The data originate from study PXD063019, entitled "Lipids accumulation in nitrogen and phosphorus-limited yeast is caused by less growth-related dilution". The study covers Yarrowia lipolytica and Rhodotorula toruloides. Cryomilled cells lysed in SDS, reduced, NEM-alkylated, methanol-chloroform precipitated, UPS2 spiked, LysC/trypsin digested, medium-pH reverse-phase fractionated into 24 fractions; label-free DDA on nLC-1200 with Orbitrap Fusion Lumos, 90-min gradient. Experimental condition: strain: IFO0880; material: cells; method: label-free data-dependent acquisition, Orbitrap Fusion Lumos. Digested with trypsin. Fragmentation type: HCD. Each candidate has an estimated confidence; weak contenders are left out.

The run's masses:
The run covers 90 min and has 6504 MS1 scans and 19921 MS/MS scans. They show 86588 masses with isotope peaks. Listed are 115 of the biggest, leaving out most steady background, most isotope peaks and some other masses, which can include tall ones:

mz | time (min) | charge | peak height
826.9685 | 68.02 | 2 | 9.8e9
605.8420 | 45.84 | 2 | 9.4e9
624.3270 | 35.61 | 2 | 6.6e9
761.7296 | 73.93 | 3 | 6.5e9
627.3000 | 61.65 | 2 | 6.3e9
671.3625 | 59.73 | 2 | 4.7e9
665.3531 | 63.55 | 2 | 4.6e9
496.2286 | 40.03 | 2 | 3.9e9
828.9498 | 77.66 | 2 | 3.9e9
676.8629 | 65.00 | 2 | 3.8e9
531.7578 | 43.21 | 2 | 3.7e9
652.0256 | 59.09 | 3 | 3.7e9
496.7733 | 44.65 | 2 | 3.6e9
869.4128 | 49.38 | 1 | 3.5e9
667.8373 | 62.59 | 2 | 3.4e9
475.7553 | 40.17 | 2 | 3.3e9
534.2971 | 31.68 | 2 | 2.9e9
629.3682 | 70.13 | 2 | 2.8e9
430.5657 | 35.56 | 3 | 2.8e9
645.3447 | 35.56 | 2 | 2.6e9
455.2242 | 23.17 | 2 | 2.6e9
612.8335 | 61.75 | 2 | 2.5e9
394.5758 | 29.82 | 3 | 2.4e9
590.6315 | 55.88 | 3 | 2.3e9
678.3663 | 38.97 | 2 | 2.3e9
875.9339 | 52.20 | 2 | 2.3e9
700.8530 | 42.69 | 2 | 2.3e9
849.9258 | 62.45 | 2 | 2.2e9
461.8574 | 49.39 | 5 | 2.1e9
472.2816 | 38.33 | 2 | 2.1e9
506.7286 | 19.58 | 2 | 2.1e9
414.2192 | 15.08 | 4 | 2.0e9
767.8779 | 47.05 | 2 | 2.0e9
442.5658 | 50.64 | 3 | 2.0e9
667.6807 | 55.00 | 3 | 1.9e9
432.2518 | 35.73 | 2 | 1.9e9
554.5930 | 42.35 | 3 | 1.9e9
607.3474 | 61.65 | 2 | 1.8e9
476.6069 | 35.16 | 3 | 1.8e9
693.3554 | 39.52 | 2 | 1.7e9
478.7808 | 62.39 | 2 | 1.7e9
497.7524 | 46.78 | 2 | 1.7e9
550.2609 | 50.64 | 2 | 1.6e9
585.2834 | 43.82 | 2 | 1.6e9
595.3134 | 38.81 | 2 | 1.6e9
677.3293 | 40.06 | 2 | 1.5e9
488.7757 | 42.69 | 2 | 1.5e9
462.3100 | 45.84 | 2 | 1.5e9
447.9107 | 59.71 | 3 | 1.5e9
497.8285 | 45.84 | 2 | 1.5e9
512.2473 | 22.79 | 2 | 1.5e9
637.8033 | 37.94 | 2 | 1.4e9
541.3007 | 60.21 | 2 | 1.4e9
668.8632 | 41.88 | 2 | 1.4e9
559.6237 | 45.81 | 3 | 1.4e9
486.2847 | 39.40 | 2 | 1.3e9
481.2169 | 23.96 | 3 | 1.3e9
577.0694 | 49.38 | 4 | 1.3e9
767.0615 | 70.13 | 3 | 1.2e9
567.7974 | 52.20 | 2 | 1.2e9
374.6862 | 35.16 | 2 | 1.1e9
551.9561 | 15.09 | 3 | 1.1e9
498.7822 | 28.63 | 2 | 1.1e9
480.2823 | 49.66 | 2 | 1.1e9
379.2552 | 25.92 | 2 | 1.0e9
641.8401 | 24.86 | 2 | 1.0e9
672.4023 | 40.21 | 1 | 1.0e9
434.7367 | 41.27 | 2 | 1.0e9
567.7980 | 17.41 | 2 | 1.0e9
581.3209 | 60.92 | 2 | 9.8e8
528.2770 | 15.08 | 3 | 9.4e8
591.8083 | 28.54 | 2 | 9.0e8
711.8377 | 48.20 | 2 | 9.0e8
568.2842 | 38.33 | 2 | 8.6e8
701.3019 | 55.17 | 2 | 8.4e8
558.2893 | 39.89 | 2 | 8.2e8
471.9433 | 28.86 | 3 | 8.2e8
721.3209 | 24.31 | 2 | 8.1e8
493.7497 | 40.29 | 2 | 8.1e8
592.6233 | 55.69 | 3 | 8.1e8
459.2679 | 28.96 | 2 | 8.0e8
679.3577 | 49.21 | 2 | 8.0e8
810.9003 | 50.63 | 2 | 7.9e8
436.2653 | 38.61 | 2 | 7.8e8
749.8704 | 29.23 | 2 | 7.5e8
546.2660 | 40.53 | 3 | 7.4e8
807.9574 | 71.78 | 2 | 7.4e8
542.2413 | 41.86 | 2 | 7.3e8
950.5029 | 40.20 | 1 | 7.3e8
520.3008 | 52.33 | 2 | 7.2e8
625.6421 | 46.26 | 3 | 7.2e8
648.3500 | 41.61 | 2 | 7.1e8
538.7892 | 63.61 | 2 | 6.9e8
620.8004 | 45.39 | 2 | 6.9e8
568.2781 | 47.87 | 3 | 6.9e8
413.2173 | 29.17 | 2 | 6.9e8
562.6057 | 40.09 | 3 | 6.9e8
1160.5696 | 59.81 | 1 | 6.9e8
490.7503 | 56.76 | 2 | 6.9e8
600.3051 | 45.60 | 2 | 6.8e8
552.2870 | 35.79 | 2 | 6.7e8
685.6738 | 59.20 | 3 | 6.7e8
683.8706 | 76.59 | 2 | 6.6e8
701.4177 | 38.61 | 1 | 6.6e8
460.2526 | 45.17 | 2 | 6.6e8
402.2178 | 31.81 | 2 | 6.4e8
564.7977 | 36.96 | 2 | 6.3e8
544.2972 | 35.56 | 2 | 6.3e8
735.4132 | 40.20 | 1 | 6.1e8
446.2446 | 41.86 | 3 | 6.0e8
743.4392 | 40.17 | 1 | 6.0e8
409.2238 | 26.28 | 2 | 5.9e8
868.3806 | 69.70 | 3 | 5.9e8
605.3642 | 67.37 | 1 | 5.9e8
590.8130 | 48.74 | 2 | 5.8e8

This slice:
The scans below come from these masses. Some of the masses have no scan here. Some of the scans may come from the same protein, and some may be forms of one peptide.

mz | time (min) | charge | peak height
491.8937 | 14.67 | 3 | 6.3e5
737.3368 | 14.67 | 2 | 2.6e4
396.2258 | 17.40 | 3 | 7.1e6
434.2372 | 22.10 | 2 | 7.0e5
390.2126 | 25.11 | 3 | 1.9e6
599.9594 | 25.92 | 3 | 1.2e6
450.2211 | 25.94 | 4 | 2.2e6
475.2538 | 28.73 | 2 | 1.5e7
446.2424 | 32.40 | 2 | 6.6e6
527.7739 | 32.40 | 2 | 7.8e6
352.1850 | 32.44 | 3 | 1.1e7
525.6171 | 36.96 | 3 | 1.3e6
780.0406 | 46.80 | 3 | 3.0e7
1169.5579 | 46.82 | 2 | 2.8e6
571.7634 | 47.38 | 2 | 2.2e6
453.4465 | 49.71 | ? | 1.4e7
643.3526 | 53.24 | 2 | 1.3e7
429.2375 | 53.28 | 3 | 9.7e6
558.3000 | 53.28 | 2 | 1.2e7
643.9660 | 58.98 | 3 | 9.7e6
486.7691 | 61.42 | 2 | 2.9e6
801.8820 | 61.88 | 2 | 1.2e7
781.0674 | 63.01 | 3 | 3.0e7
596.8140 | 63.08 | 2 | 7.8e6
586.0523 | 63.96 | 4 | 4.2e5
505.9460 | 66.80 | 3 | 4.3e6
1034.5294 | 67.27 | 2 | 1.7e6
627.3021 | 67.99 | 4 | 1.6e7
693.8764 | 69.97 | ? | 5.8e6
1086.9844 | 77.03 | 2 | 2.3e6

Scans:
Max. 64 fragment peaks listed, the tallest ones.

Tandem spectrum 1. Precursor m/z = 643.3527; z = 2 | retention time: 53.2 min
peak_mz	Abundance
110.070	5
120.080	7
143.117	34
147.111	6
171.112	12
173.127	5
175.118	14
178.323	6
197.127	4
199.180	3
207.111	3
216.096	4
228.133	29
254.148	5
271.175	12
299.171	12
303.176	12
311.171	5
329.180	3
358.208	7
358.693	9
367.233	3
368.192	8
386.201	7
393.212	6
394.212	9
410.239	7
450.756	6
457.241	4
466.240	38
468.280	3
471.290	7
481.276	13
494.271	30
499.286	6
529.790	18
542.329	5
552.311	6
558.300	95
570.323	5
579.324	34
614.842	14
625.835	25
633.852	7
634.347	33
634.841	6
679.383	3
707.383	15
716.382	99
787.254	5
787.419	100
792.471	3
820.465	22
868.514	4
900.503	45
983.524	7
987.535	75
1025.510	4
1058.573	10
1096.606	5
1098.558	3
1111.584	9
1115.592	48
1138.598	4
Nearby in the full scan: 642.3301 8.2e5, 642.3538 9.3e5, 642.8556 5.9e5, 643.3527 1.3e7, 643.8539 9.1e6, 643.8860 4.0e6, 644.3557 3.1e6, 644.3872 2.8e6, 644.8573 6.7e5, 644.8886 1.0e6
Fragment annotation: 110.070 -> imm(H) | 143.117 -> a_2 | 171.112 -> b_2 | 175.118 -> y_1 | 216.096 -> int(GAS) | 228.133 -> b_3 | 271.175 -> a_4 | 299.171 -> b_4 | 303.176 -> y_2 | 329.180 -> int(LGAS) | 358.208 -> a_5 | 368.192 -> b_5-H2O | 386.201 -> b_5 | 394.212 -> y_6 2+ | 450.756 -> y_7 2+ | 466.240 -> y_3 | 471.290 -> a_6 | 481.276 -> b_6-H2O | 494.271 -> y_8 2+ | 499.286 -> b_6 | 529.790 -> y_9 2+ | 542.329 -> a_7 | 552.311 -> b_7-H2O | 558.300 -> y_10 2+ | 570.323 -> b_7 | 579.324 -> y_4 | 614.842 -> y_11 2+ | 634.347 -> precursor-H2O 2+ | 634.841 -> precursor-NH3 2+ | 679.383 -> a_8 | 707.383 -> b_8 | 716.382 -> y_5 | 787.419 -> y_6 | 792.471 -> a_9 | 820.465 -> b_9 | 900.503 -> y_7 | 983.524 -> b_10 | 987.535 -> y_8 | 1058.573 -> y_9 | 1098.558 -> y_10-NH3 | 1111.584 -> b_11 | 1115.592 -> y_10
Sequence: GLGASLAHLYQR (very strong)
From: RHTO0S07e04610g1_1 (RHTO0S_07e04610g, A0A061B020)

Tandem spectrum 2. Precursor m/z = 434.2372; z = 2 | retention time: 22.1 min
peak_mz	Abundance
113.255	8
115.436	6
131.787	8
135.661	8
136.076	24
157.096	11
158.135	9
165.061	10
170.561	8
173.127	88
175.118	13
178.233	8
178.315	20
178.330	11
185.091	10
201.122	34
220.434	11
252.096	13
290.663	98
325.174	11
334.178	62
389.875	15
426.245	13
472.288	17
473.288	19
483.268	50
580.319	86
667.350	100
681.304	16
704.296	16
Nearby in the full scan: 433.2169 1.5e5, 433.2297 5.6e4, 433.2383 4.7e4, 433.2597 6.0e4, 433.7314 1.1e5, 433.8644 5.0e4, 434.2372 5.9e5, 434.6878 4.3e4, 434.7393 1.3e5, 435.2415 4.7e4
Fragment annotation: 157.096 -> int(SP-CO) | 173.127 -> a_2 | 175.118 -> y_1 | 185.091 -> int(SP) | 201.122 -> b_2 | 290.663 -> y_6 2+ | 325.174 -> y_7-H2O 2+ | 334.178 -> y_7 2+ | 426.245 -> y_4 | 483.268 -> y_5 | 580.319 -> y_6 | 667.350 -> y_7
Sequence: SISPGGPPR (strong)
From: Eukaryotic translation initiation factor 3 subunit E (FGENESH: predicted gene_5.312, A0A0K3CI66)

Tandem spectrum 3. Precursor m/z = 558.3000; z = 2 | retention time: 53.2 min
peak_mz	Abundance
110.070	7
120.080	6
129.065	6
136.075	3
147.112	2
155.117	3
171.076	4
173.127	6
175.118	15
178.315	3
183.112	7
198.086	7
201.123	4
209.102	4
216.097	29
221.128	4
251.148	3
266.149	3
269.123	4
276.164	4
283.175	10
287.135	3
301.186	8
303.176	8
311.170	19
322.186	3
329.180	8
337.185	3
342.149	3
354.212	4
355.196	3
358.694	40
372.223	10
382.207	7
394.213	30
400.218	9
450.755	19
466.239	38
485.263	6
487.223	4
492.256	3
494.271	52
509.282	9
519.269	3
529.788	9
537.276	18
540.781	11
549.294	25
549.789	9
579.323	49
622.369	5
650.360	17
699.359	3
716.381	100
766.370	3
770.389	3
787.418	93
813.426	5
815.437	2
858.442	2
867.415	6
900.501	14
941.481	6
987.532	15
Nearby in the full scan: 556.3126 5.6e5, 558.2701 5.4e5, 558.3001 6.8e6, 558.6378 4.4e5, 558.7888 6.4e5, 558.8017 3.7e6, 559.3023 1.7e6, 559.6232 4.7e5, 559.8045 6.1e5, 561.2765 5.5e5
Relative to scan 1, this peptide measures about 170.11 Da lighter. Shared peaks include that scan's y_5, y_6, y_6 2+, y_7, y_7 2+, y_8, y_8 2+ and y_9 2+. Shifted by that mass: that scan's b_4 to 129.065 (b_2 here), b_5 to 216.097 (b_3 here), b_6 to 329.180 (b_4 here), b_7 to 400.218 (b_5 here), b_8 to 537.276 (b_6 here).
Fragment annotation: 110.070 -> imm(H) | 129.065 -> b_2 | 136.075 -> imm(Y) | 173.127 -> int(SL-CO) | 175.118 -> y_1 | 183.112 -> int(SL-H2O) | 198.086 -> b_3-H2O | 201.123 -> int(SL) | 209.102 -> int(AH) | 216.097 -> b_3 | 251.148 -> int(HL) | 301.186 -> a_4 | 303.176 -> y_2 | 311.170 -> b_4-H2O | 322.186 -> int(LAH) | 329.180 -> b_4 | 358.694 -> y_5 2+ | 372.223 -> a_5 | 382.207 -> b_5-H2O | 394.213 -> y_6 2+ | 400.218 -> b_5 | 450.755 -> y_7 2+ | 466.239 -> y_3 | 485.263 -> y_8-H2O 2+ | 494.271 -> y_8 2+ | 509.282 -> a_6 | 519.269 -> b_6-H2O | 529.788 -> y_9 2+ | 537.276 -> b_6 | 549.294 -> precursor-H2O 2+ | 549.789 -> precursor-NH3 2+ | 579.323 -> y_4 | 622.369 -> a_7 | 650.360 -> b_7 | 699.359 -> y_5-NH3 | 716.381 -> y_5 | 770.389 -> y_6-NH3 | 787.418 -> y_6 | 813.426 -> b_8 | 900.501 -> y_7 | 941.481 -> b_9 | 987.532 -> y_8
Sequence: GASLAHLYQR (very strong)
From: RHTO0S07e04610g1_1 (RHTO0S_07e04610g, A0A061B020)

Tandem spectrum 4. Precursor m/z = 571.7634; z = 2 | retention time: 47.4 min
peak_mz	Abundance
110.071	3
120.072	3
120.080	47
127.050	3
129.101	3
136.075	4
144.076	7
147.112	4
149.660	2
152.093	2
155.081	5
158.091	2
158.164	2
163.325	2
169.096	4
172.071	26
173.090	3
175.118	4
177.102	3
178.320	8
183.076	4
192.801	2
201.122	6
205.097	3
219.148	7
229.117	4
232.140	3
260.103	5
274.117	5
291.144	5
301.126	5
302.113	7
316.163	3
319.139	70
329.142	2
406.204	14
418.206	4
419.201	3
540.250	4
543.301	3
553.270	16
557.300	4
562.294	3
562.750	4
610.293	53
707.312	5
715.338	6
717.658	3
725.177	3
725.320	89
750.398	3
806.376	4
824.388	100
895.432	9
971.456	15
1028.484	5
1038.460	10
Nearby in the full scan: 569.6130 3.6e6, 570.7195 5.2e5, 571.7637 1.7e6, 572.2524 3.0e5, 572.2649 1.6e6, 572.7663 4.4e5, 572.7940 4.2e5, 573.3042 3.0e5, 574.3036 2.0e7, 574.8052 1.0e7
Fragment annotation: 120.080 -> imm(F) | 144.076 -> a_2 | 158.091 -> y_1-NH3 | 172.071 -> b_2 | 175.118 -> y_1 | 177.102 -> int(GF-CO) | 205.097 -> int(GF) | 232.140 -> y_2 | 291.144 -> a_3 | 301.126 -> b_3-H2O | 302.113 -> b_3-NH3 | 319.139 -> b_3 | 406.204 -> y_4 | 418.206 -> b_4 | 553.270 -> y_5 | 610.293 -> y_6 | 707.312 -> y_7-H2O | 725.320 -> y_7 | 806.376 -> y_8-H2O | 824.388 -> y_8 | 971.456 -> y_9 | 1028.484 -> y_10
Sequence: NGFVDGFSSGR (very strong)
From: STE/STE11 protein kinase (Rt10032_c07g3308, A0A511KFY3)

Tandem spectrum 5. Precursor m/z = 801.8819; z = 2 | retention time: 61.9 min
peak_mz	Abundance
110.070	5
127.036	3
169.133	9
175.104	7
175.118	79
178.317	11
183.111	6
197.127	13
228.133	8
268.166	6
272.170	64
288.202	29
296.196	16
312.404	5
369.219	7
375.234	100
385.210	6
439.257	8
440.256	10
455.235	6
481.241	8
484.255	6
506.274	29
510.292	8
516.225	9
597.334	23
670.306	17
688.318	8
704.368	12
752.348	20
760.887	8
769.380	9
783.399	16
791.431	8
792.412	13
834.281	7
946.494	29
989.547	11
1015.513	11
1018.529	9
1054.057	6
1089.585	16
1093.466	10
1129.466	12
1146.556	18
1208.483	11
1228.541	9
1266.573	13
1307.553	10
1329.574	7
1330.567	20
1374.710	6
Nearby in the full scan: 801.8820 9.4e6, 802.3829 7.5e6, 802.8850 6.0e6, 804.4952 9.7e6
Fragment annotation: 110.070 -> imm(H) | 169.133 -> a_2 | 175.118 -> y_1 | 197.127 -> b_2 | 288.202 -> y_2 | 296.196 -> b_3 | 375.234 -> y_3 | 506.274 -> y_4 | 510.292 -> b_5 | 704.368 -> b_7 | 752.348 -> y_13 2+ | 946.494 -> b_9 | 1093.466 -> y_9 | 1208.483 -> y_10 | 1228.541 -> b_11 | 1307.553 -> y_11
Sequence: VPVVDGHLEC(+47.98)MSIR (strong)
From: Aspartate-semialdehyde dehydrogenase (FGENESH: predicted gene_12.232, A0A0K3CSP2)

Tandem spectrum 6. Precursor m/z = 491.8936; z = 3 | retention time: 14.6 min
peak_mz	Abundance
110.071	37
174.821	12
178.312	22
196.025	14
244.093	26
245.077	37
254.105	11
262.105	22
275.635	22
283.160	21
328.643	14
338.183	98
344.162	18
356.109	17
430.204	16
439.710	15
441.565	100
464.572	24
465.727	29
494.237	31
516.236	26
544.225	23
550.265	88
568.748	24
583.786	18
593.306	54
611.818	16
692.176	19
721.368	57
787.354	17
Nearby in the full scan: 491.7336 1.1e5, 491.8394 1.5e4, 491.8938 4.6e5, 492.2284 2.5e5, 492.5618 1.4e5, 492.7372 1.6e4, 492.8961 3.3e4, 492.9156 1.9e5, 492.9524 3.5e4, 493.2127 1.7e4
Fragment annotation: 110.071 -> imm(H) | 275.635 -> y_4 2+ | 338.183 -> y_2 | 344.162 -> y_5 2+ | 430.204 -> y_7 2+ | 441.565 -> y_11 3+ | 465.727 -> y_8 2+ | 516.236 -> a_4 | 544.225 -> b_4 | 550.265 -> y_4 | 568.748 -> b_10 2+ | 583.786 -> y_10 2+ | 787.354 -> b_7
Sequence: C(+47.98)RHVATAHPDYR (strong)
From: Uncharacterized protein (FGENESH: predicted gene_7.525, A0A0K3CF08)

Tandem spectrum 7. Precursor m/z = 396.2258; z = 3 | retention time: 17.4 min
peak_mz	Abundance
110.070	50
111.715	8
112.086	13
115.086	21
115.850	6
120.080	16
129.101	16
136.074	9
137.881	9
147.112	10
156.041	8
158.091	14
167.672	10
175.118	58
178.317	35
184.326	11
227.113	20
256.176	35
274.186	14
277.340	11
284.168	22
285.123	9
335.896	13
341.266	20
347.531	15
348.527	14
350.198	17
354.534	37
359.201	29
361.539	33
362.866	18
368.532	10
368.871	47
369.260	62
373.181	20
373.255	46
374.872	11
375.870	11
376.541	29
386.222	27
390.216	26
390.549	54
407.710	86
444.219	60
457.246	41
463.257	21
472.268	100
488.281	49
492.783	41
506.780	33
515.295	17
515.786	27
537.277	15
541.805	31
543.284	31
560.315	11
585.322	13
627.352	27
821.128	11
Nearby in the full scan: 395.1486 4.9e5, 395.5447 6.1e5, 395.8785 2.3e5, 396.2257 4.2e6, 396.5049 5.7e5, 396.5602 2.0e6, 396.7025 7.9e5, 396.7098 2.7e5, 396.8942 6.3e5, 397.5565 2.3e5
Fragment annotation: 112.086 -> imm(R-NH3) | 158.091 -> y_1-NH3 | 175.118 -> y_1 | 227.113 -> b_2-NH3 | 256.176 -> y_2-H2O | 274.186 -> y_2 | 350.198 -> b_6 2+ | 373.181 -> b_3 | 373.255 -> y_3 | 390.216 -> precursor-H2O 3+ | 390.549 -> precursor-NH3 3+ | 407.710 -> b_7 2+ | 444.219 -> b_4 | 457.246 -> b_8 2+ | 463.257 -> y_8-H2O 2+ | 472.268 -> y_8 2+ | 488.281 -> y_4 | 506.780 -> b_9 2+ | 515.295 -> a_5 | 541.805 -> y_9-NH3 2+ | 543.284 -> b_5 | 627.352 -> y_5-NH3
Sequence: SREAVRDVVR (very strong)
From: Eukaryotic translation initiation factor 3 subunit E (FGENESH: predicted gene_5.312, A0A0K3CI66)

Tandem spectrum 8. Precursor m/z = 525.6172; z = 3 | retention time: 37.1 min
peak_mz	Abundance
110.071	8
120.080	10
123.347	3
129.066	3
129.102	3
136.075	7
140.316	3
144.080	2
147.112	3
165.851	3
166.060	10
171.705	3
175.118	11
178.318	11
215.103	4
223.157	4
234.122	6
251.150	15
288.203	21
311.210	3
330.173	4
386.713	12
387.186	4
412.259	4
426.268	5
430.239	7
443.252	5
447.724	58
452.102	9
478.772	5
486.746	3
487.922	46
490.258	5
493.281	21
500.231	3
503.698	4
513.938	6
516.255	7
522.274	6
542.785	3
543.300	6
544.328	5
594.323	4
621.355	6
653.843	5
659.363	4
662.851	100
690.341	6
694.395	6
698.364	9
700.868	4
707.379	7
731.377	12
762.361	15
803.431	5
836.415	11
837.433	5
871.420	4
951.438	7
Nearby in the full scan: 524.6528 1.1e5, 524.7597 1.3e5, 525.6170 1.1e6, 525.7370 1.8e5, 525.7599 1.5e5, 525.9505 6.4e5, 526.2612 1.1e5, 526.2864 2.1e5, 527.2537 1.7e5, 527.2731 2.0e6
Fragment annotation: 110.071 -> imm(H) | 175.118 -> y_1 | 223.157 -> a_2 | 251.150 -> b_2 | 386.713 -> b_6 2+ | 443.252 -> b_7 2+ | 478.772 -> b_8 2+ | 487.922 -> y_12 3+ | 490.258 -> y_4 | 522.274 -> int(HRID) | 543.300 -> b_9 2+ | 594.323 -> y_10 2+ | 653.843 -> y_11-H2O 2+ | 662.851 -> y_11 2+ | 690.341 -> y_6 | 700.868 -> b_12 2+ | 731.377 -> y_12 2+ | 803.431 -> y_7
Sequence: IHHRIDIAELSDR (very strong)
From: Eukaryotic translation initiation factor 3 subunit E (FGENESH: predicted gene_5.312, A0A0K3CI66)

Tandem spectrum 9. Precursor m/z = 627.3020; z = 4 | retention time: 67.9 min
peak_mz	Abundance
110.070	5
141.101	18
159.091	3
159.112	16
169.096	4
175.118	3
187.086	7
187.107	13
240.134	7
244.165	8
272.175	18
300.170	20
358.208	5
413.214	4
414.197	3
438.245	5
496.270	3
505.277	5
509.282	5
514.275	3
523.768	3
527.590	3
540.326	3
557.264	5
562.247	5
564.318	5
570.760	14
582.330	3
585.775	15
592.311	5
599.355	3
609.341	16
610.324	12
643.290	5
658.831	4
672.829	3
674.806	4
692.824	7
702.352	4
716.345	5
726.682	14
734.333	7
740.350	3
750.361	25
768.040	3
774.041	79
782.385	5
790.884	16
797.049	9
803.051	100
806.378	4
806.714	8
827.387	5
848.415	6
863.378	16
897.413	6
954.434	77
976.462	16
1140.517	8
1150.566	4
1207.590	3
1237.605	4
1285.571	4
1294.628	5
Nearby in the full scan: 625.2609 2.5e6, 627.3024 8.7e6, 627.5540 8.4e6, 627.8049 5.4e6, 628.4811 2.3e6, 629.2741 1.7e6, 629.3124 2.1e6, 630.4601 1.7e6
Fragment annotation: 110.070 -> imm(H) | 159.112 -> a_2 | 169.096 -> b_2-H2O | 175.118 -> y_1 | 187.107 -> b_2 | 240.134 -> b_3-H2O | 358.208 -> y_3-NH3 | 414.197 -> b_7 2+ | 527.590 -> y_13 3+ | 557.264 -> y_8 2+ | 585.775 -> y_9 2+ | 643.290 -> y_10 2+ | 692.824 -> y_11 2+ | 726.682 -> y_17 3+ | 734.333 -> y_5 | 750.361 -> y_18 3+ | 774.041 -> y_19 3+ | 790.884 -> y_13 2+ | 803.051 -> y_20 3+ | 827.387 -> b_7 | 863.378 -> y_6 | 976.462 -> y_7 | 1285.571 -> y_10
Sequence: VSAAC(+125.05)NRVPVVDGHLEC(+125.05)MSIR (very strong)
From: Aspartate-semialdehyde dehydrogenase (FGENESH: predicted gene_12.232, A0A0K3CSP2)

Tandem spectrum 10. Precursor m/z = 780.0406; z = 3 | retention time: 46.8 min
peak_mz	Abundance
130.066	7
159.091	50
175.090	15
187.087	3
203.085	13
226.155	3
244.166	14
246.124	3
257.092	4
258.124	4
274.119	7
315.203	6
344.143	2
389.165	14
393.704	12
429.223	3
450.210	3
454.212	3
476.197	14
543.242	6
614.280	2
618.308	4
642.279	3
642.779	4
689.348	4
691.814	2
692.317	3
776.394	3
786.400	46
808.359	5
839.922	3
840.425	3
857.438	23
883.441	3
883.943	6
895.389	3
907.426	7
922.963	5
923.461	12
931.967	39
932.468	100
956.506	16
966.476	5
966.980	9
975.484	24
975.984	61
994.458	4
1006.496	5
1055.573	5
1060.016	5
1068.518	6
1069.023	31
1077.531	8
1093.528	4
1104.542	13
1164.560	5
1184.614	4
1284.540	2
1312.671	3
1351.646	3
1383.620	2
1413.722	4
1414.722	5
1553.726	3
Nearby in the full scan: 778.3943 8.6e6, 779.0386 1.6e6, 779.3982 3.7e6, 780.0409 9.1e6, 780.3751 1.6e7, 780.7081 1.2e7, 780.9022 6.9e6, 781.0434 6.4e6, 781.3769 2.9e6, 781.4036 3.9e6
Fragment annotation: 159.091 -> imm(W) | 175.090 -> a_2 | 203.085 -> b_2 | 226.155 -> y_2-H2O | 244.166 -> y_2 | 246.124 -> int(WS-CO) | 258.124 -> int(AW) | 274.119 -> int(WS) | 315.203 -> y_3 | 389.165 -> b_3 | 393.704 -> y_8 2+ | 429.223 -> y_9 2+ | 450.210 -> int(PSAGH) | 476.197 -> b_4 | 543.242 -> int(PASSEA) | 618.308 -> y_6 | 642.279 -> b_12 2+ | 642.779 -> b_12 2+ isotope | 689.348 -> y_7 | 691.814 -> b_13 2+ | 692.317 -> b_13 2+ isotope | 786.400 -> y_8 | 839.922 -> y_17 2+ | 840.425 -> y_17 2+ isotope | 857.438 -> y_9 | 883.441 -> y_18 2+ | 883.943 -> y_18 2+ isotope | 922.963 -> y_19-H2O 2+ | 923.461 -> y_19-NH3 2+ | 931.967 -> y_19 2+ | 956.506 -> y_10 | 966.476 -> y_20-H2O 2+ | 966.980 -> y_20-H2O 2+ isotope | 975.484 -> y_20 2+ | 1055.573 -> y_11 | 1060.016 -> y_21-NH3 2+ | 1068.518 -> y_21 2+ | 1184.614 -> y_12 | 1312.671 -> y_13 | 1413.722 -> y_14 | 1414.722 -> y_14 isotope
Sequence: MAWSPSAGHTQEVVAPASSEAPK (very strong)
From: Uncharacterized protein (FGENESH: predicted gene_7.525, A0A0K3CF08)

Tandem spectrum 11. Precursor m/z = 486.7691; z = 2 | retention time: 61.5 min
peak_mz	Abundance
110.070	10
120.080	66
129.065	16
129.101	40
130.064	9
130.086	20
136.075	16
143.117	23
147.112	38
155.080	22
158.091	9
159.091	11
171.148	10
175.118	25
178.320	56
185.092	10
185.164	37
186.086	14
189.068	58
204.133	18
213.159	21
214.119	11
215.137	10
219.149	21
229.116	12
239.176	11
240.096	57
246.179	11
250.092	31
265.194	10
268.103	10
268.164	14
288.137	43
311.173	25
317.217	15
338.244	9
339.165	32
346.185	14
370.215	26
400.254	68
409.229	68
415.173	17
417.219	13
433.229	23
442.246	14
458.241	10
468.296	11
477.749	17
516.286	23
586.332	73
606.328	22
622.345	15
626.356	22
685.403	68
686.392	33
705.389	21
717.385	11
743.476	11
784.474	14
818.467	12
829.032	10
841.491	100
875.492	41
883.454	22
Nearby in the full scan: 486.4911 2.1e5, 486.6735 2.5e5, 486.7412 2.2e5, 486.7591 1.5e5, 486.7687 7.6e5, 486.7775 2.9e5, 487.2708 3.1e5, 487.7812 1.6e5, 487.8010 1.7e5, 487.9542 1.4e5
Fragment annotation: 129.101 -> y_1-H2O | 130.086 -> y_1-NH3 | 147.112 -> y_1 | 159.091 -> imm(W) | 189.068 -> b_2 | 204.133 -> y_2 | 288.137 -> b_3 | 400.254 -> y_4 | 442.246 -> int(GVVW) | 586.332 -> y_5 | 685.403 -> y_6 | 784.474 -> y_7 | 841.491 -> y_8
Sequence: MGVVWPVGK (very strong)
From: RHTO0S27e00562g1_1 (RHTO0S_27e00562g, A0A061BNC0)

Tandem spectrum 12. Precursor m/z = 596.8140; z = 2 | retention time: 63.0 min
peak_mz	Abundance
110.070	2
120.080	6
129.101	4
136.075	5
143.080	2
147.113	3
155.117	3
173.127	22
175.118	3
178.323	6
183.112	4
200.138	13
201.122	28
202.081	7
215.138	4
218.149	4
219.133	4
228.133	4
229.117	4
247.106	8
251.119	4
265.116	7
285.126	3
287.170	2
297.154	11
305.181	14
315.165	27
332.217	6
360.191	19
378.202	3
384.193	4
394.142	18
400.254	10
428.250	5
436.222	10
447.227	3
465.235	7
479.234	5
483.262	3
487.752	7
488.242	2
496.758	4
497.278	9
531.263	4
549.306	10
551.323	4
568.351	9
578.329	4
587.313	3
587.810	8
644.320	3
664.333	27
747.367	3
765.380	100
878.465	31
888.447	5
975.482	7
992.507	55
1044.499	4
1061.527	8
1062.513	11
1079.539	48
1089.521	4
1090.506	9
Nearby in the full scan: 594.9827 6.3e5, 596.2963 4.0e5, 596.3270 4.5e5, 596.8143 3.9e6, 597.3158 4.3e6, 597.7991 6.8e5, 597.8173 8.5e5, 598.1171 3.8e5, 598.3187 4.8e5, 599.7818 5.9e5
Fragment annotation: 129.101 -> y_1-H2O | 147.113 -> y_1 | 173.127 -> a_2 | 183.112 -> b_2-H2O | 200.138 -> y_2-H2O | 201.122 -> b_2 | 202.081 -> int(SN) | 215.138 -> int(LT) | 218.149 -> y_2 | 228.133 -> int(NL) | 229.117 -> int(DL) | 287.170 -> a_3 | 297.154 -> b_3-H2O | 305.181 -> y_3 | 315.165 -> b_3 | 400.254 -> a_4 | 428.250 -> b_4 | 436.222 -> y_4 | 487.752 -> y_9-H2O 2+ | 488.242 -> y_9-NH3 2+ | 496.758 -> y_9 2+ | 531.263 -> y_10-H2O 2+ | 549.306 -> y_5 | 587.810 -> precursor-H2O 2+ | 644.320 -> b_6 | 664.333 -> y_6 | 747.367 -> y_7-H2O | 765.380 -> y_7 | 878.465 -> y_8 | 888.447 -> b_8 | 975.482 -> b_9 | 992.507 -> y_9 | 1061.527 -> y_10-H2O | 1062.513 -> y_10-NH3 | 1079.539 -> y_10
Sequence: LSNLTDLMSAK (very strong)
From: Guanosine-3',5'-bis(diphosphate) 3'-pyrophosphohydrolase MESH1 (FGENESH: predicted gene_9.209, A0A0K3CK04)

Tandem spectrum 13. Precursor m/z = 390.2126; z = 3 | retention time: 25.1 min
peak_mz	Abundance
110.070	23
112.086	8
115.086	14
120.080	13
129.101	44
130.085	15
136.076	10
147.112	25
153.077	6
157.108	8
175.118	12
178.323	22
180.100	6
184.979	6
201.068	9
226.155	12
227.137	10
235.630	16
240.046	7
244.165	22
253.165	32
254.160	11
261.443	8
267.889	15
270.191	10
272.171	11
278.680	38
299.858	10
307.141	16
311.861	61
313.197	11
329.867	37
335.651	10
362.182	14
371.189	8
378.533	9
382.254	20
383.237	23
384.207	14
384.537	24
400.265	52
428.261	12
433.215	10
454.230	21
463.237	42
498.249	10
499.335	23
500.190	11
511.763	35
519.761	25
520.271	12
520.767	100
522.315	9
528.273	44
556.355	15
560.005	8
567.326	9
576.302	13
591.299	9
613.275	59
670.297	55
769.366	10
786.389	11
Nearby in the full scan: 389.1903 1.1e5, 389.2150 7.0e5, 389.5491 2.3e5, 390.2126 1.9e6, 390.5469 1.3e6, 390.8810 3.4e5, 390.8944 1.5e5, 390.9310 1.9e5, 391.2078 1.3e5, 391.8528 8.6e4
Fragment annotation: 112.086 -> imm(R-NH3) | 129.101 -> y_1-H2O | 130.085 -> y_1-NH3 | 147.112 -> y_1 | 226.155 -> y_2-H2O | 227.137 -> y_2-NH3 | 244.165 -> y_2 | 253.165 -> b_2-NH3 | 254.160 -> int(RP) | 270.191 -> b_2 | 278.680 -> y_5 2+ | 307.141 -> b_4 2+ | 313.197 -> int(GVR) | 335.651 -> b_5 2+ | 382.254 -> y_3-H2O | 383.237 -> y_3-NH3 | 384.207 -> precursor-H2O 3+ | 384.537 -> precursor-NH3 3+ | 400.265 -> y_3 | 454.230 -> b_7-H2O 2+ | 463.237 -> b_7 2+ | 498.249 -> b_3 | 499.335 -> y_4 | 500.190 -> int(RC(+125.05)D) | 511.763 -> b_8 2+ | 519.761 -> y_8-NH3 2+ | 528.273 -> y_8 2+ | 556.355 -> y_5 | 613.275 -> b_4 | 670.297 -> b_5 | 769.366 -> b_6
Sequence: LRC(+125.05)DGVRPK (very strong)
From: RHTO0S27e00562g1_1 (RHTO0S_27e00562g, A0A061BNC0)

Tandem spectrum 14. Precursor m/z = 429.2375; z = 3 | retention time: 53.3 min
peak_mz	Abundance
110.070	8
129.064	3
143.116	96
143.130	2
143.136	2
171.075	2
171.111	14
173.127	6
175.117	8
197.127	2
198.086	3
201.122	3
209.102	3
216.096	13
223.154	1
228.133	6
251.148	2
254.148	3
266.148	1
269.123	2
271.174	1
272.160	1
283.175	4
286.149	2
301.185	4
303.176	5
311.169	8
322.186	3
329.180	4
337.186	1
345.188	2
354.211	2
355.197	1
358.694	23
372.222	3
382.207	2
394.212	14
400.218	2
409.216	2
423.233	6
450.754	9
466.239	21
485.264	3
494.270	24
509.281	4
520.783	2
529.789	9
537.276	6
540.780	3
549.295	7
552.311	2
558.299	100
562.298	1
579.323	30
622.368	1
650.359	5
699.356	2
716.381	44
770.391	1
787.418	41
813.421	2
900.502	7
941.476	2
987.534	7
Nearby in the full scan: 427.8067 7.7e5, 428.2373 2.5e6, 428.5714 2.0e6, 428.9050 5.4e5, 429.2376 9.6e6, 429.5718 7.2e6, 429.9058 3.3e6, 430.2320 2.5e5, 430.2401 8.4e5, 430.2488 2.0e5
Same neutral mass as scan 1, in a different charge state and at about the same time. Recurring here: that scan's y_6, y_6 2+, y_7, y_7 2+, y_8, y_8 2+, y_9 2+ and y_10 2+.
Fragment annotation: 110.070 -> imm(H) | 129.064 -> int(GA) | 143.116 -> a_2 | 171.111 -> b_2 | 173.127 -> int(SL-CO) | 175.117 -> y_1 | 198.086 -> int(GAS-H2O) | 201.122 -> int(SL) | 209.102 -> int(AH) | 216.096 -> int(GAS) | 223.154 -> int(HL-CO) | 228.133 -> b_3 | 251.148 -> int(HL) | 254.148 -> int(ASL-H2O) | 272.160 -> int(ASL) | 286.149 -> y_2-NH3 | 303.176 -> y_2 | 322.186 -> int(LAH) | 329.180 -> int(LGAS) | 345.188 -> b_8-H2O 2+ | 358.694 -> y_5 2+ | 394.212 -> y_6 2+ | 409.216 -> int(SLAH) | 423.233 -> precursor-H2O 3+ | 450.754 -> y_7 2+ | 466.239 -> y_3 | 485.264 -> y_8-H2O 2+ | 494.270 -> y_8 2+ | 520.783 -> y_9-H2O 2+ | 529.789 -> y_9 2+ | 549.295 -> y_10-H2O 2+ | 552.311 -> b_7-H2O | 558.299 -> y_10 2+ | 562.298 -> y_4-NH3 | 579.323 -> y_4 | 699.356 -> y_5-NH3 | 716.381 -> y_5 | 770.391 -> y_6-NH3 | 787.418 -> y_6 | 900.502 -> y_7 | 987.534 -> y_8
Sequence: GLGASLAHLYQR (very strong)
From: RHTO0S07e04610g1_1 (RHTO0S_07e04610g, A0A061B020)

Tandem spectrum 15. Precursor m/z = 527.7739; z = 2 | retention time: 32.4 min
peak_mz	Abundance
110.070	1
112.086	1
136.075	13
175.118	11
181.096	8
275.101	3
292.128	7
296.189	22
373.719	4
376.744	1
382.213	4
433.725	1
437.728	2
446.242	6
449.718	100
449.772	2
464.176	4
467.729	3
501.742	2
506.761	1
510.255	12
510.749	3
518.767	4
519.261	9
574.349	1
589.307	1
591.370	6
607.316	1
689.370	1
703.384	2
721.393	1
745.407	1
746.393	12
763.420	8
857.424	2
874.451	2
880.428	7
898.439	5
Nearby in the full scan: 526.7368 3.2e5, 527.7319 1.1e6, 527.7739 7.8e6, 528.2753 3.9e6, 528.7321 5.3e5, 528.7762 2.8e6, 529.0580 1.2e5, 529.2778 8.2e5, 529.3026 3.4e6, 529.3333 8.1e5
Fragment annotation: 112.086 -> imm(R-NH3) | 136.075 -> imm(Y) | 175.118 -> y_1 | 275.101 -> b_2-NH3 | 292.128 -> b_2 | 296.189 -> y_4 2+ | 382.213 -> y_6 2+ | 437.728 -> y_7-NH3 2+ | 446.242 -> y_7 2+ | 464.176 -> b_4 | 518.767 -> precursor-H2O 2+ | 519.261 -> precursor-NH3 2+ | 574.349 -> y_4-NH3 | 591.370 -> y_4 | 689.370 -> y_5-NH3 | 745.407 -> y_6-H2O | 746.393 -> y_6-NH3 | 763.420 -> y_6 | 874.451 -> y_7-NH3 | 880.428 -> b_7
Sequence: YQGDFLRR (very strong)
From: Eukaryotic translation initiation factor 3 subunit E (FGENESH: predicted gene_5.312, A0A0K3CI66)

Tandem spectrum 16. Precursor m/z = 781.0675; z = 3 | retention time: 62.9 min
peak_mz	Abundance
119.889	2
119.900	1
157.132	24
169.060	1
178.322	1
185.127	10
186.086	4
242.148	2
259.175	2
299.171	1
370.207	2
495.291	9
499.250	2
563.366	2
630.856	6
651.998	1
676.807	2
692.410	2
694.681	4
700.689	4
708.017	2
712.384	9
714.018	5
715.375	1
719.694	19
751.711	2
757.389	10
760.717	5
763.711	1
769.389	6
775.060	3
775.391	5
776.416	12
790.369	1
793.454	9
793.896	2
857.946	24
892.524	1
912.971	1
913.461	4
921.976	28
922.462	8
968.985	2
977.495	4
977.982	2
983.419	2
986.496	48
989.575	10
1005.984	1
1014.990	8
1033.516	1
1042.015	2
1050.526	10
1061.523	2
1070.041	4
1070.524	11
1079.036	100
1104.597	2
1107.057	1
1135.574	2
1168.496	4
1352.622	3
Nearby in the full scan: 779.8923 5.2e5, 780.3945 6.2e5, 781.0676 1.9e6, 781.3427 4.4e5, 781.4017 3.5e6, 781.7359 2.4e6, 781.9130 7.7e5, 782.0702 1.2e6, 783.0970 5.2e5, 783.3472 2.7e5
Fragment annotation: 157.132 -> a_2 | 185.127 -> b_2 | 186.086 -> int(GQ) | 242.148 -> b_3 | 299.171 -> int(LGQ) | 370.207 -> b_4 | 495.291 -> y_8 2+ | 499.250 -> b_5 | 563.366 -> y_4 | 630.856 -> y_10 2+ | 676.807 -> b_11 2+ | 692.410 -> y_5 | 700.689 -> y_16 3+ | 712.384 -> y_11 2+ | 719.694 -> y_17 3+ | 757.389 -> y_18 3+ | 775.060 -> precursor-H2O 3+ | 775.391 -> precursor-NH3 3+ | 776.416 -> y_12 2+ | 790.369 -> b_7 | 793.454 -> y_6 | 857.946 -> y_13 2+ | 892.524 -> y_7 | 912.971 -> y_14-H2O 2+ | 913.461 -> y_14-NH3 2+ | 921.976 -> y_14 2+ | 977.495 -> y_15-H2O 2+ | 977.982 -> y_15-NH3 2+ | 986.496 -> y_15 2+ | 989.575 -> y_8 | 1042.015 -> y_16-NH3 2+ | 1050.526 -> y_16 2+ | 1070.041 -> y_17-H2O 2+ | 1070.524 -> y_17-NH3 2+ | 1079.036 -> y_17 2+ | 1104.597 -> y_9 | 1135.574 -> y_18 2+ | 1352.622 -> b_11
Sequence: ALGQEQYQYRDPVTEFLRK (weak); or AIGQEQYQYRDPVTEFLRK (very weak)
From: Eukaryotic translation initiation factor 3 subunit E (FGENESH: predicted gene_5.312, A0A0K3CI66)

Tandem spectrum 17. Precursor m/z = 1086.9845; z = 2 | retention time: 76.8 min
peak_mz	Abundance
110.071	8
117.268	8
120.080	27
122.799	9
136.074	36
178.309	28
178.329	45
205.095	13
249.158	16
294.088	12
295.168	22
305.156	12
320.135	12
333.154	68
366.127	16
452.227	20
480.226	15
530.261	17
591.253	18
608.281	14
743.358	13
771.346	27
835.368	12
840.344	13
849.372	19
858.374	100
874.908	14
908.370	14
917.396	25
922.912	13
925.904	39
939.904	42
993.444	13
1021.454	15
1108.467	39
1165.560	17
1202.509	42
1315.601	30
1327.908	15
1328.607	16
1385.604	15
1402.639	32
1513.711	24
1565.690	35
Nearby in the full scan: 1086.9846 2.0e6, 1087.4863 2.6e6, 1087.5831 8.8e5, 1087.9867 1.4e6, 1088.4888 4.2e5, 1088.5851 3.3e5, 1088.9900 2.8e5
Fragment annotation: 110.071 -> imm(H) | 120.080 -> imm(F) | 136.074 -> imm(Y) | 205.095 -> b_2 | 295.168 -> y_2 | 305.156 -> a_3 | 333.154 -> b_3 | 366.127 -> int(SDY) | 452.227 -> a_4 | 480.226 -> b_4 | 591.253 -> b_5-NH3 | 608.281 -> b_5 | 771.346 -> b_6 | 849.372 -> b_16-H2O 2+ | 858.374 -> b_7 | 939.904 -> b_17 2+ | 1165.560 -> b_10 | 1202.509 -> y_11 | 1315.601 -> y_12 | 1328.607 -> b_11 | 1385.604 -> b_12 | 1402.639 -> y_13 | 1513.711 -> b_14 | 1565.690 -> y_14
Sequence: FGQFQYSIGHYGGASDYLY (very strong)
From: Eukaryotic translation initiation factor 3 subunit E (FGENESH: predicted gene_5.312, A0A0K3CI66)

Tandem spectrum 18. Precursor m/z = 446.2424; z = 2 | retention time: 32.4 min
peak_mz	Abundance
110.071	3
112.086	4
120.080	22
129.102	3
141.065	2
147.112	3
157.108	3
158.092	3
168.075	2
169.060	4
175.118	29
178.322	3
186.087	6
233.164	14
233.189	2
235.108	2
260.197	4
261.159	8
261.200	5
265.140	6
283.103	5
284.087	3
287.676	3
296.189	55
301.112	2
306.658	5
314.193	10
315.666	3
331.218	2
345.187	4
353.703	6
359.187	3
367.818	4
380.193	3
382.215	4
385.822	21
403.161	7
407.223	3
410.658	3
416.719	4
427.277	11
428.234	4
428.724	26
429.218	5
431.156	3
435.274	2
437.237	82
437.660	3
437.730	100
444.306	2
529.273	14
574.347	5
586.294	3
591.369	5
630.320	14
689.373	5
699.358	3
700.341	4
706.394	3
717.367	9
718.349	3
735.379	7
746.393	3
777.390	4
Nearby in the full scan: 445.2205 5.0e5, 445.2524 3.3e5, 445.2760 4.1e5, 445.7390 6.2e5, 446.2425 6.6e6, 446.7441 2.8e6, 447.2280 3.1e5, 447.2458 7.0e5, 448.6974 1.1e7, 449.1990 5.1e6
Against scan 15, this peptide measures about 163.06 Da lighter. The two peak together, so the shorter may have broken off the longer in the ion source. Recurring here: that scan's y_1, y_4, y_4 2+ and y_6 2+. Shifted by that mass: that scan's b_4 to 301.112 (b_3 here), b_7 to 717.367 (b_6 here).
Fragment annotation: 112.086 -> imm(R-NH3) | 120.080 -> imm(F) | 157.108 -> y_1-H2O | 158.092 -> a_2 | 168.075 -> b_2-H2O | 169.060 -> b_2-NH3 | 175.118 -> y_1 | 186.087 -> b_2 | 233.164 -> int(FL-CO) | 261.159 -> int(FL) | 283.103 -> b_3-H2O | 284.087 -> b_3-NH3 | 287.676 -> y_4-NH3 2+ | 296.189 -> y_4 2+ | 301.112 -> b_3 | 314.193 -> y_2-NH3 | 331.218 -> y_2 | 345.187 -> y_5-NH3 2+ | 353.703 -> y_5 2+ | 359.187 -> b_6 2+ | 382.215 -> y_6 2+ | 427.277 -> y_3-NH3 | 431.156 -> b_4-NH3 | 437.237 -> precursor-H2O 2+ | 437.730 -> precursor-NH3 2+ | 444.306 -> y_3 | 574.347 -> y_4-NH3 | 591.369 -> y_4 | 689.373 -> y_5-NH3 | 699.358 -> b_6-H2O | 700.341 -> b_6-NH3 | 706.394 -> y_5 | 717.367 -> b_6 | 746.393 -> y_6-NH3
Sequence: QGDFLRR (very strong)
From: Eukaryotic translation initiation factor 3 subunit E (FGENESH: predicted gene_5.312, A0A0K3CI66)

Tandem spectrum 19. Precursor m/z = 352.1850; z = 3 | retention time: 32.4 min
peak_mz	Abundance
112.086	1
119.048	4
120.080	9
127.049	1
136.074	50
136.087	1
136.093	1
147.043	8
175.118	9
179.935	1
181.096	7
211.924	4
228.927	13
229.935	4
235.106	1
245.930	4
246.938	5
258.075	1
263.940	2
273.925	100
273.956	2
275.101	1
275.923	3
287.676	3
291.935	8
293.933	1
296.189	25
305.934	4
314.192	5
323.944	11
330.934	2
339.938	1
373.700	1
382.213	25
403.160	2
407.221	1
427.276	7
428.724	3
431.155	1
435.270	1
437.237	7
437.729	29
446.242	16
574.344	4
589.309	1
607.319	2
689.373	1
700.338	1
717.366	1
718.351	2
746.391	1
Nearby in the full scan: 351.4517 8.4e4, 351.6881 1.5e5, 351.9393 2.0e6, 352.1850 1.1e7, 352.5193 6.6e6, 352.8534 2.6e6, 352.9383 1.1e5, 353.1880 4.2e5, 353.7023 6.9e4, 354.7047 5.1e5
Same neutral mass as scan 15, at another charge and at about the same time. The peaks in common include that scan's y_1, y_4 2+, y_6 2+ and y_7 2+.
Fragment annotation: 112.086 -> imm(R-NH3) | 120.080 -> imm(F) | 136.074 -> imm(Y) | 175.118 -> y_1 | 275.101 -> b_2-NH3 | 287.676 -> y_4-NH3 2+ | 296.189 -> y_4 2+ | 314.192 -> y_2-NH3 | 373.700 -> y_6-NH3 2+ | 382.213 -> y_6 2+ | 427.276 -> y_3-NH3 | 437.237 -> y_7-H2O 2+ | 437.729 -> y_7-NH3 2+ | 446.242 -> y_7 2+ | 574.344 -> y_4-NH3 | 689.373 -> y_5-NH3 | 746.391 -> y_6-NH3
Sequence: YQGDFLRR (very strong)
From: Eukaryotic translation initiation factor 3 subunit E (FGENESH: predicted gene_5.312, A0A0K3CI66)

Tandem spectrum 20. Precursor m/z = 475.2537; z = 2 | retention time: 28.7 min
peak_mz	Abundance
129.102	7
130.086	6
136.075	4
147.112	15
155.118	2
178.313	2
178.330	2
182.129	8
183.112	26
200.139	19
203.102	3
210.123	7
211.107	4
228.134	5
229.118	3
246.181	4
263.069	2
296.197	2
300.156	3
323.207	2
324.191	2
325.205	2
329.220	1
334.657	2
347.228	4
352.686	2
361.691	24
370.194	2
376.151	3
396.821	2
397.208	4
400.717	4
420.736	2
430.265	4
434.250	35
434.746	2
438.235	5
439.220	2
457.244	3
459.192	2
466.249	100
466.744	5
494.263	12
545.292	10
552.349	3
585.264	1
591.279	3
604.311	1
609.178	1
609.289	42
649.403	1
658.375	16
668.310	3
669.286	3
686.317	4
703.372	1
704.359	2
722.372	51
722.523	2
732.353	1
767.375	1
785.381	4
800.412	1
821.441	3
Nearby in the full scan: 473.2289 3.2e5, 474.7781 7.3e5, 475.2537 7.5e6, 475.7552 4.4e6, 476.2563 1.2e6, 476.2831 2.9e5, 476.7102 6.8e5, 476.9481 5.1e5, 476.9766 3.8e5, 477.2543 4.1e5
Fragment annotation: 129.102 -> y_1-H2O | 130.086 -> y_1-NH3 | 147.112 -> y_1 | 200.139 -> a_2 | 210.123 -> b_2-H2O | 211.107 -> b_2-NH3 | 228.134 -> b_2 | 229.118 -> int(LD) | 246.181 -> y_2 | 263.069 -> int(DM(+15.99)) | 323.207 -> b_3-H2O | 324.191 -> b_3-NH3 | 329.220 -> y_3-H2O | 347.228 -> y_3 | 352.686 -> y_6-H2O 2+ | 361.691 -> y_6 2+ | 376.151 -> int(LDM(+15.99)) | 430.265 -> y_4-CH4SO | 438.235 -> b_4-H2O | 439.220 -> b_4-NH3 | 466.249 -> precursor-H2O 2+ | 466.744 -> precursor-NH3 2+ | 494.263 -> y_4 | 545.292 -> y_5-CH4SO | 585.264 -> b_5-H2O | 591.279 -> y_5-H2O | 609.289 -> y_5 | 658.375 -> y_6-CH4SO | 686.317 -> b_6-H2O | 704.359 -> y_6-H2O | 722.372 -> y_6 | 785.381 -> b_7-H2O | 821.441 -> y_7
Sequence: QVLDM(+15.99)TVK (very strong)
From: Aspartate-semialdehyde dehydrogenase (FGENESH: predicted gene_12.232, A0A0K3CSP2)

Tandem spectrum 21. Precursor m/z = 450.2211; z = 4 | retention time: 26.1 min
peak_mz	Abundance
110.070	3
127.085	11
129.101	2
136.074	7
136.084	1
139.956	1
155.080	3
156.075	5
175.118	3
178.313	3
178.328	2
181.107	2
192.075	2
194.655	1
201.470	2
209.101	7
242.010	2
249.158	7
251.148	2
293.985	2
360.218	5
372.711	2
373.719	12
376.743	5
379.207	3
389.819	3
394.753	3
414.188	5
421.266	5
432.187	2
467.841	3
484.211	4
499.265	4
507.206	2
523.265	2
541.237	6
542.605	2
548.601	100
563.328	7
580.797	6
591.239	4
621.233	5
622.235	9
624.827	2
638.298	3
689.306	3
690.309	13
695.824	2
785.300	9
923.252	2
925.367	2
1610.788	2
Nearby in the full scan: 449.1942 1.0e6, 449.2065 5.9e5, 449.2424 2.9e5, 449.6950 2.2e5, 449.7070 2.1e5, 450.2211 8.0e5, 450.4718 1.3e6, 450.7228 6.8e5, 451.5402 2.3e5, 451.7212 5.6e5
Fragment annotation: 127.085 -> a_2 | 136.074 -> imm(Y) | 155.080 -> b_2 | 175.118 -> y_1 | 360.218 -> y_6 2+ | 484.211 -> int(PRDD) | 499.265 -> y_8 2+ | 523.265 -> b_5 | 548.601 -> y_13 3+ | 563.328 -> y_5 | 580.797 -> y_9 2+ | 638.298 -> b_6 | 695.824 -> y_11 2+
Sequence: GPPRDDYYDRPPPPR (very strong)
From: Eukaryotic translation initiation factor 3 subunit E (FGENESH: predicted gene_5.312, A0A0K3CI66)

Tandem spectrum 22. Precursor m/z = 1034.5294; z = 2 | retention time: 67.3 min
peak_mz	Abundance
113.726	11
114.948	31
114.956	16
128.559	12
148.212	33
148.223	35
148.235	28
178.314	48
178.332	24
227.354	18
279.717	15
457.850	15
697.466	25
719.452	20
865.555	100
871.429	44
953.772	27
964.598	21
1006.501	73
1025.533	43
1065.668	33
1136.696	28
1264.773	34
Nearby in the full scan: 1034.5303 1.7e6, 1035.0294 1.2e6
Fragment annotation: 697.466 -> y_6 | 865.555 -> y_8 | 1025.533 -> precursor-H2O 2+ | 1065.668 -> y_10 | 1136.696 -> y_11 | 1264.773 -> y_13
Sequence: QASEGEDSGAATVPAPLQVIK (strong)
From: Eukaryotic translation initiation factor 3 subunit E (FGENESH: predicted gene_5.312, A0A0K3CI66)

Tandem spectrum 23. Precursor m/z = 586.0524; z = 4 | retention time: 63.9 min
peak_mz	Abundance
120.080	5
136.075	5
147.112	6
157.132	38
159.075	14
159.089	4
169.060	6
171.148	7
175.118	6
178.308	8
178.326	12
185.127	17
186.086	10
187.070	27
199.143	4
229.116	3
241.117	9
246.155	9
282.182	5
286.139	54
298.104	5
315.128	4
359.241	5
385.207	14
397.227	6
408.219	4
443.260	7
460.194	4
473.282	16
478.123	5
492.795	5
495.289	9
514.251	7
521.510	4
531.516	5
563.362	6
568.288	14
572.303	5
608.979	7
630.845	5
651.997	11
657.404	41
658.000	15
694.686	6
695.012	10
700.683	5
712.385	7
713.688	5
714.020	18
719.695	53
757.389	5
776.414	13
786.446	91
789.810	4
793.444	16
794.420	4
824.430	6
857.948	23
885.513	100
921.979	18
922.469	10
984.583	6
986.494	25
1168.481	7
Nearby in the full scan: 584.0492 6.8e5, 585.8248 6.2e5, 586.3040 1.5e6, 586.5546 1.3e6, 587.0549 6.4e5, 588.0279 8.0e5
Fragment annotation: 120.080 -> imm(F) | 136.075 -> imm(Y) | 147.112 -> y_1 | 157.132 -> a_2 | 185.127 -> b_2 | 282.182 -> y_4 2+ | 315.128 -> int(GQE) | 397.227 -> y_6 2+ | 495.289 -> y_8 2+ | 563.362 -> y_4 | 568.288 -> y_18 4+ | 572.303 -> y_13 3+ | 630.845 -> y_10 2+ | 658.000 -> y_15 3+ | 700.683 -> y_16 3+ | 712.385 -> y_11 2+ | 719.695 -> y_17 3+ | 757.389 -> y_18 3+ | 776.414 -> y_12 2+ | 793.444 -> y_6 | 857.948 -> y_13 2+ | 921.979 -> y_14 2+ | 986.494 -> y_15 2+
Sequence: ALGQEQYQYRDPVTEFLRK (weak); or AIGQEQYQYRDPVTEFLRK (very weak)
From: Eukaryotic translation initiation factor 3 subunit E (FGENESH: predicted gene_5.312, A0A0K3CI66)

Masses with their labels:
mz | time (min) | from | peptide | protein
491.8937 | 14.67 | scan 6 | C(+47.98)RHVATAHPDYR | Uncharacterized protein (A0A0K3CF08)
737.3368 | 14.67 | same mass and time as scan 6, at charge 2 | C(+47.98)RHVATAHPDYR | Uncharacterized protein (A0A0K3CF08)
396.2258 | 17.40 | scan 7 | SREAVRDVVR | Eukaryotic translation initiation factor 3 subunit E (A0A0K3CI66)
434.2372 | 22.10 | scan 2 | SISPGGPPR | Eukaryotic translation initiation factor 3 subunit E (A0A0K3CI66)
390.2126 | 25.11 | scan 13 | LRC(+125.05)DGVRPK | RHTO0S27e00562g1_1 (A0A061BNC0)
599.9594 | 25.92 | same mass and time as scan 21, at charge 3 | GPPRDDYYDRPPPPR | Eukaryotic translation initiation factor 3 subunit E (A0A0K3CI66)
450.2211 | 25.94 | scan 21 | GPPRDDYYDRPPPPR | Eukaryotic translation initiation factor 3 subunit E (A0A0K3CI66)
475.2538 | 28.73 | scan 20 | QVLDM(+15.99)TVK | Aspartate-semialdehyde dehydrogenase (A0A0K3CSP2)
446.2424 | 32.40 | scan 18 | QGDFLRR | Eukaryotic translation initiation factor 3 subunit E (A0A0K3CI66)
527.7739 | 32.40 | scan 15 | YQGDFLRR | Eukaryotic translation initiation factor 3 subunit E (A0A0K3CI66)
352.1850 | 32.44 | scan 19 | YQGDFLRR | Eukaryotic translation initiation factor 3 subunit E (A0A0K3CI66)
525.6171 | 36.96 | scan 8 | IHHRIDIAELSDR | Eukaryotic translation initiation factor 3 subunit E (A0A0K3CI66)
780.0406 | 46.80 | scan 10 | MAWSPSAGHTQEVVAPASSEAPK | Uncharacterized protein (A0A0K3CF08)
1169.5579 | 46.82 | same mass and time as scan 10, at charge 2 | MAWSPSAGHTQEVVAPASSEAPK | Uncharacterized protein (A0A0K3CF08)
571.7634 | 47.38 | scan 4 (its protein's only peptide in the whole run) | NGFVDGFSSGR | STE/STE11 protein kinase (A0A511KFY3) (rests on one peptide)
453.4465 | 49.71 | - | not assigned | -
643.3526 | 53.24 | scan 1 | GLGASLAHLYQR | RHTO0S07e04610g1_1 (A0A061B020)
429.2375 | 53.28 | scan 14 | GLGASLAHLYQR | RHTO0S07e04610g1_1 (A0A061B020)
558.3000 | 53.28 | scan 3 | GASLAHLYQR | RHTO0S07e04610g1_1 (A0A061B020)
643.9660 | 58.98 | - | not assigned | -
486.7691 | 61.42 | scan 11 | MGVVWPVGK | RHTO0S27e00562g1_1 (A0A061BNC0)
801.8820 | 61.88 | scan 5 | VPVVDGHLEC(+47.98)MSIR | Aspartate-semialdehyde dehydrogenase (A0A0K3CSP2)
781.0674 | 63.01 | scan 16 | ALGQEQYQYRDPVTEFLRK (I or L uncertain) | Eukaryotic translation initiation factor 3 subunit E (A0A0K3CI66)
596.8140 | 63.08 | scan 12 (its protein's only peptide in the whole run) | LSNLTDLMSAK | Guanosine-3',5'-bis(diphosphate) 3'-pyrophosphohydrolase MESH1 (A0A0K3CK04) (rests on one peptide)
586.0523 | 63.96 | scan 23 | ALGQEQYQYRDPVTEFLRK (I or L uncertain) | Eukaryotic translation initiation factor 3 subunit E (A0A0K3CI66)
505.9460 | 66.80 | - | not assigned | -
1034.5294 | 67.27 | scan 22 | QASEGEDSGAATVPAPLQVIK | Eukaryotic translation initiation factor 3 subunit E (A0A0K3CI66)
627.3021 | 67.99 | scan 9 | VSAAC(+125.05)NRVPVVDGHLEC(+125.05)MSIR | Aspartate-semialdehyde dehydrogenase (A0A0K3CSP2)
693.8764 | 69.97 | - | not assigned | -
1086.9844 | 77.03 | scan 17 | FGQFQYSIGHYGGASDYLY | Eukaryotic translation initiation factor 3 subunit E (A0A0K3CI66)

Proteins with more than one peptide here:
- Scans 1, 3 and 14: 2 peptides of RHTO0S07e04610g1_1 (RHTO0S_07e04610g, A0A061B020). These scans cover residues 25-36 of its 269 residues.
- Scans 2, 7, 8, 15, 16, 17, 18, 19, 21, 22 and 23: 9 peptides of Eukaryotic translation initiation factor 3 subunit E (FGENESH: predicted gene_5.312, A0A0K3CI66). These scans cover residues 82-105, 204-211, 301-321, 937-955, 1087-1115 and 1165-1177 of its 1306 residues.
- Scans 5, 9 and 20: 3 peptides of Aspartate-semialdehyde dehydrogenase (FGENESH: predicted gene_12.232, A0A0K3CSP2). These scans cover residues 64-71 and 241-261 of its 363 residues.
- Scans 6 and 10: 2 peptides of Uncharacterized protein (FGENESH: predicted gene_7.525, A0A0K3CF08). These scans cover residues 195-206 and 634-656 of its 660 residues.
- Scans 11 and 13: 2 peptides of RHTO0S27e00562g1_1 (RHTO0S_27e00562g, A0A061BNC0). These scans cover residues 127-135 and 892-900 of its 965 residues.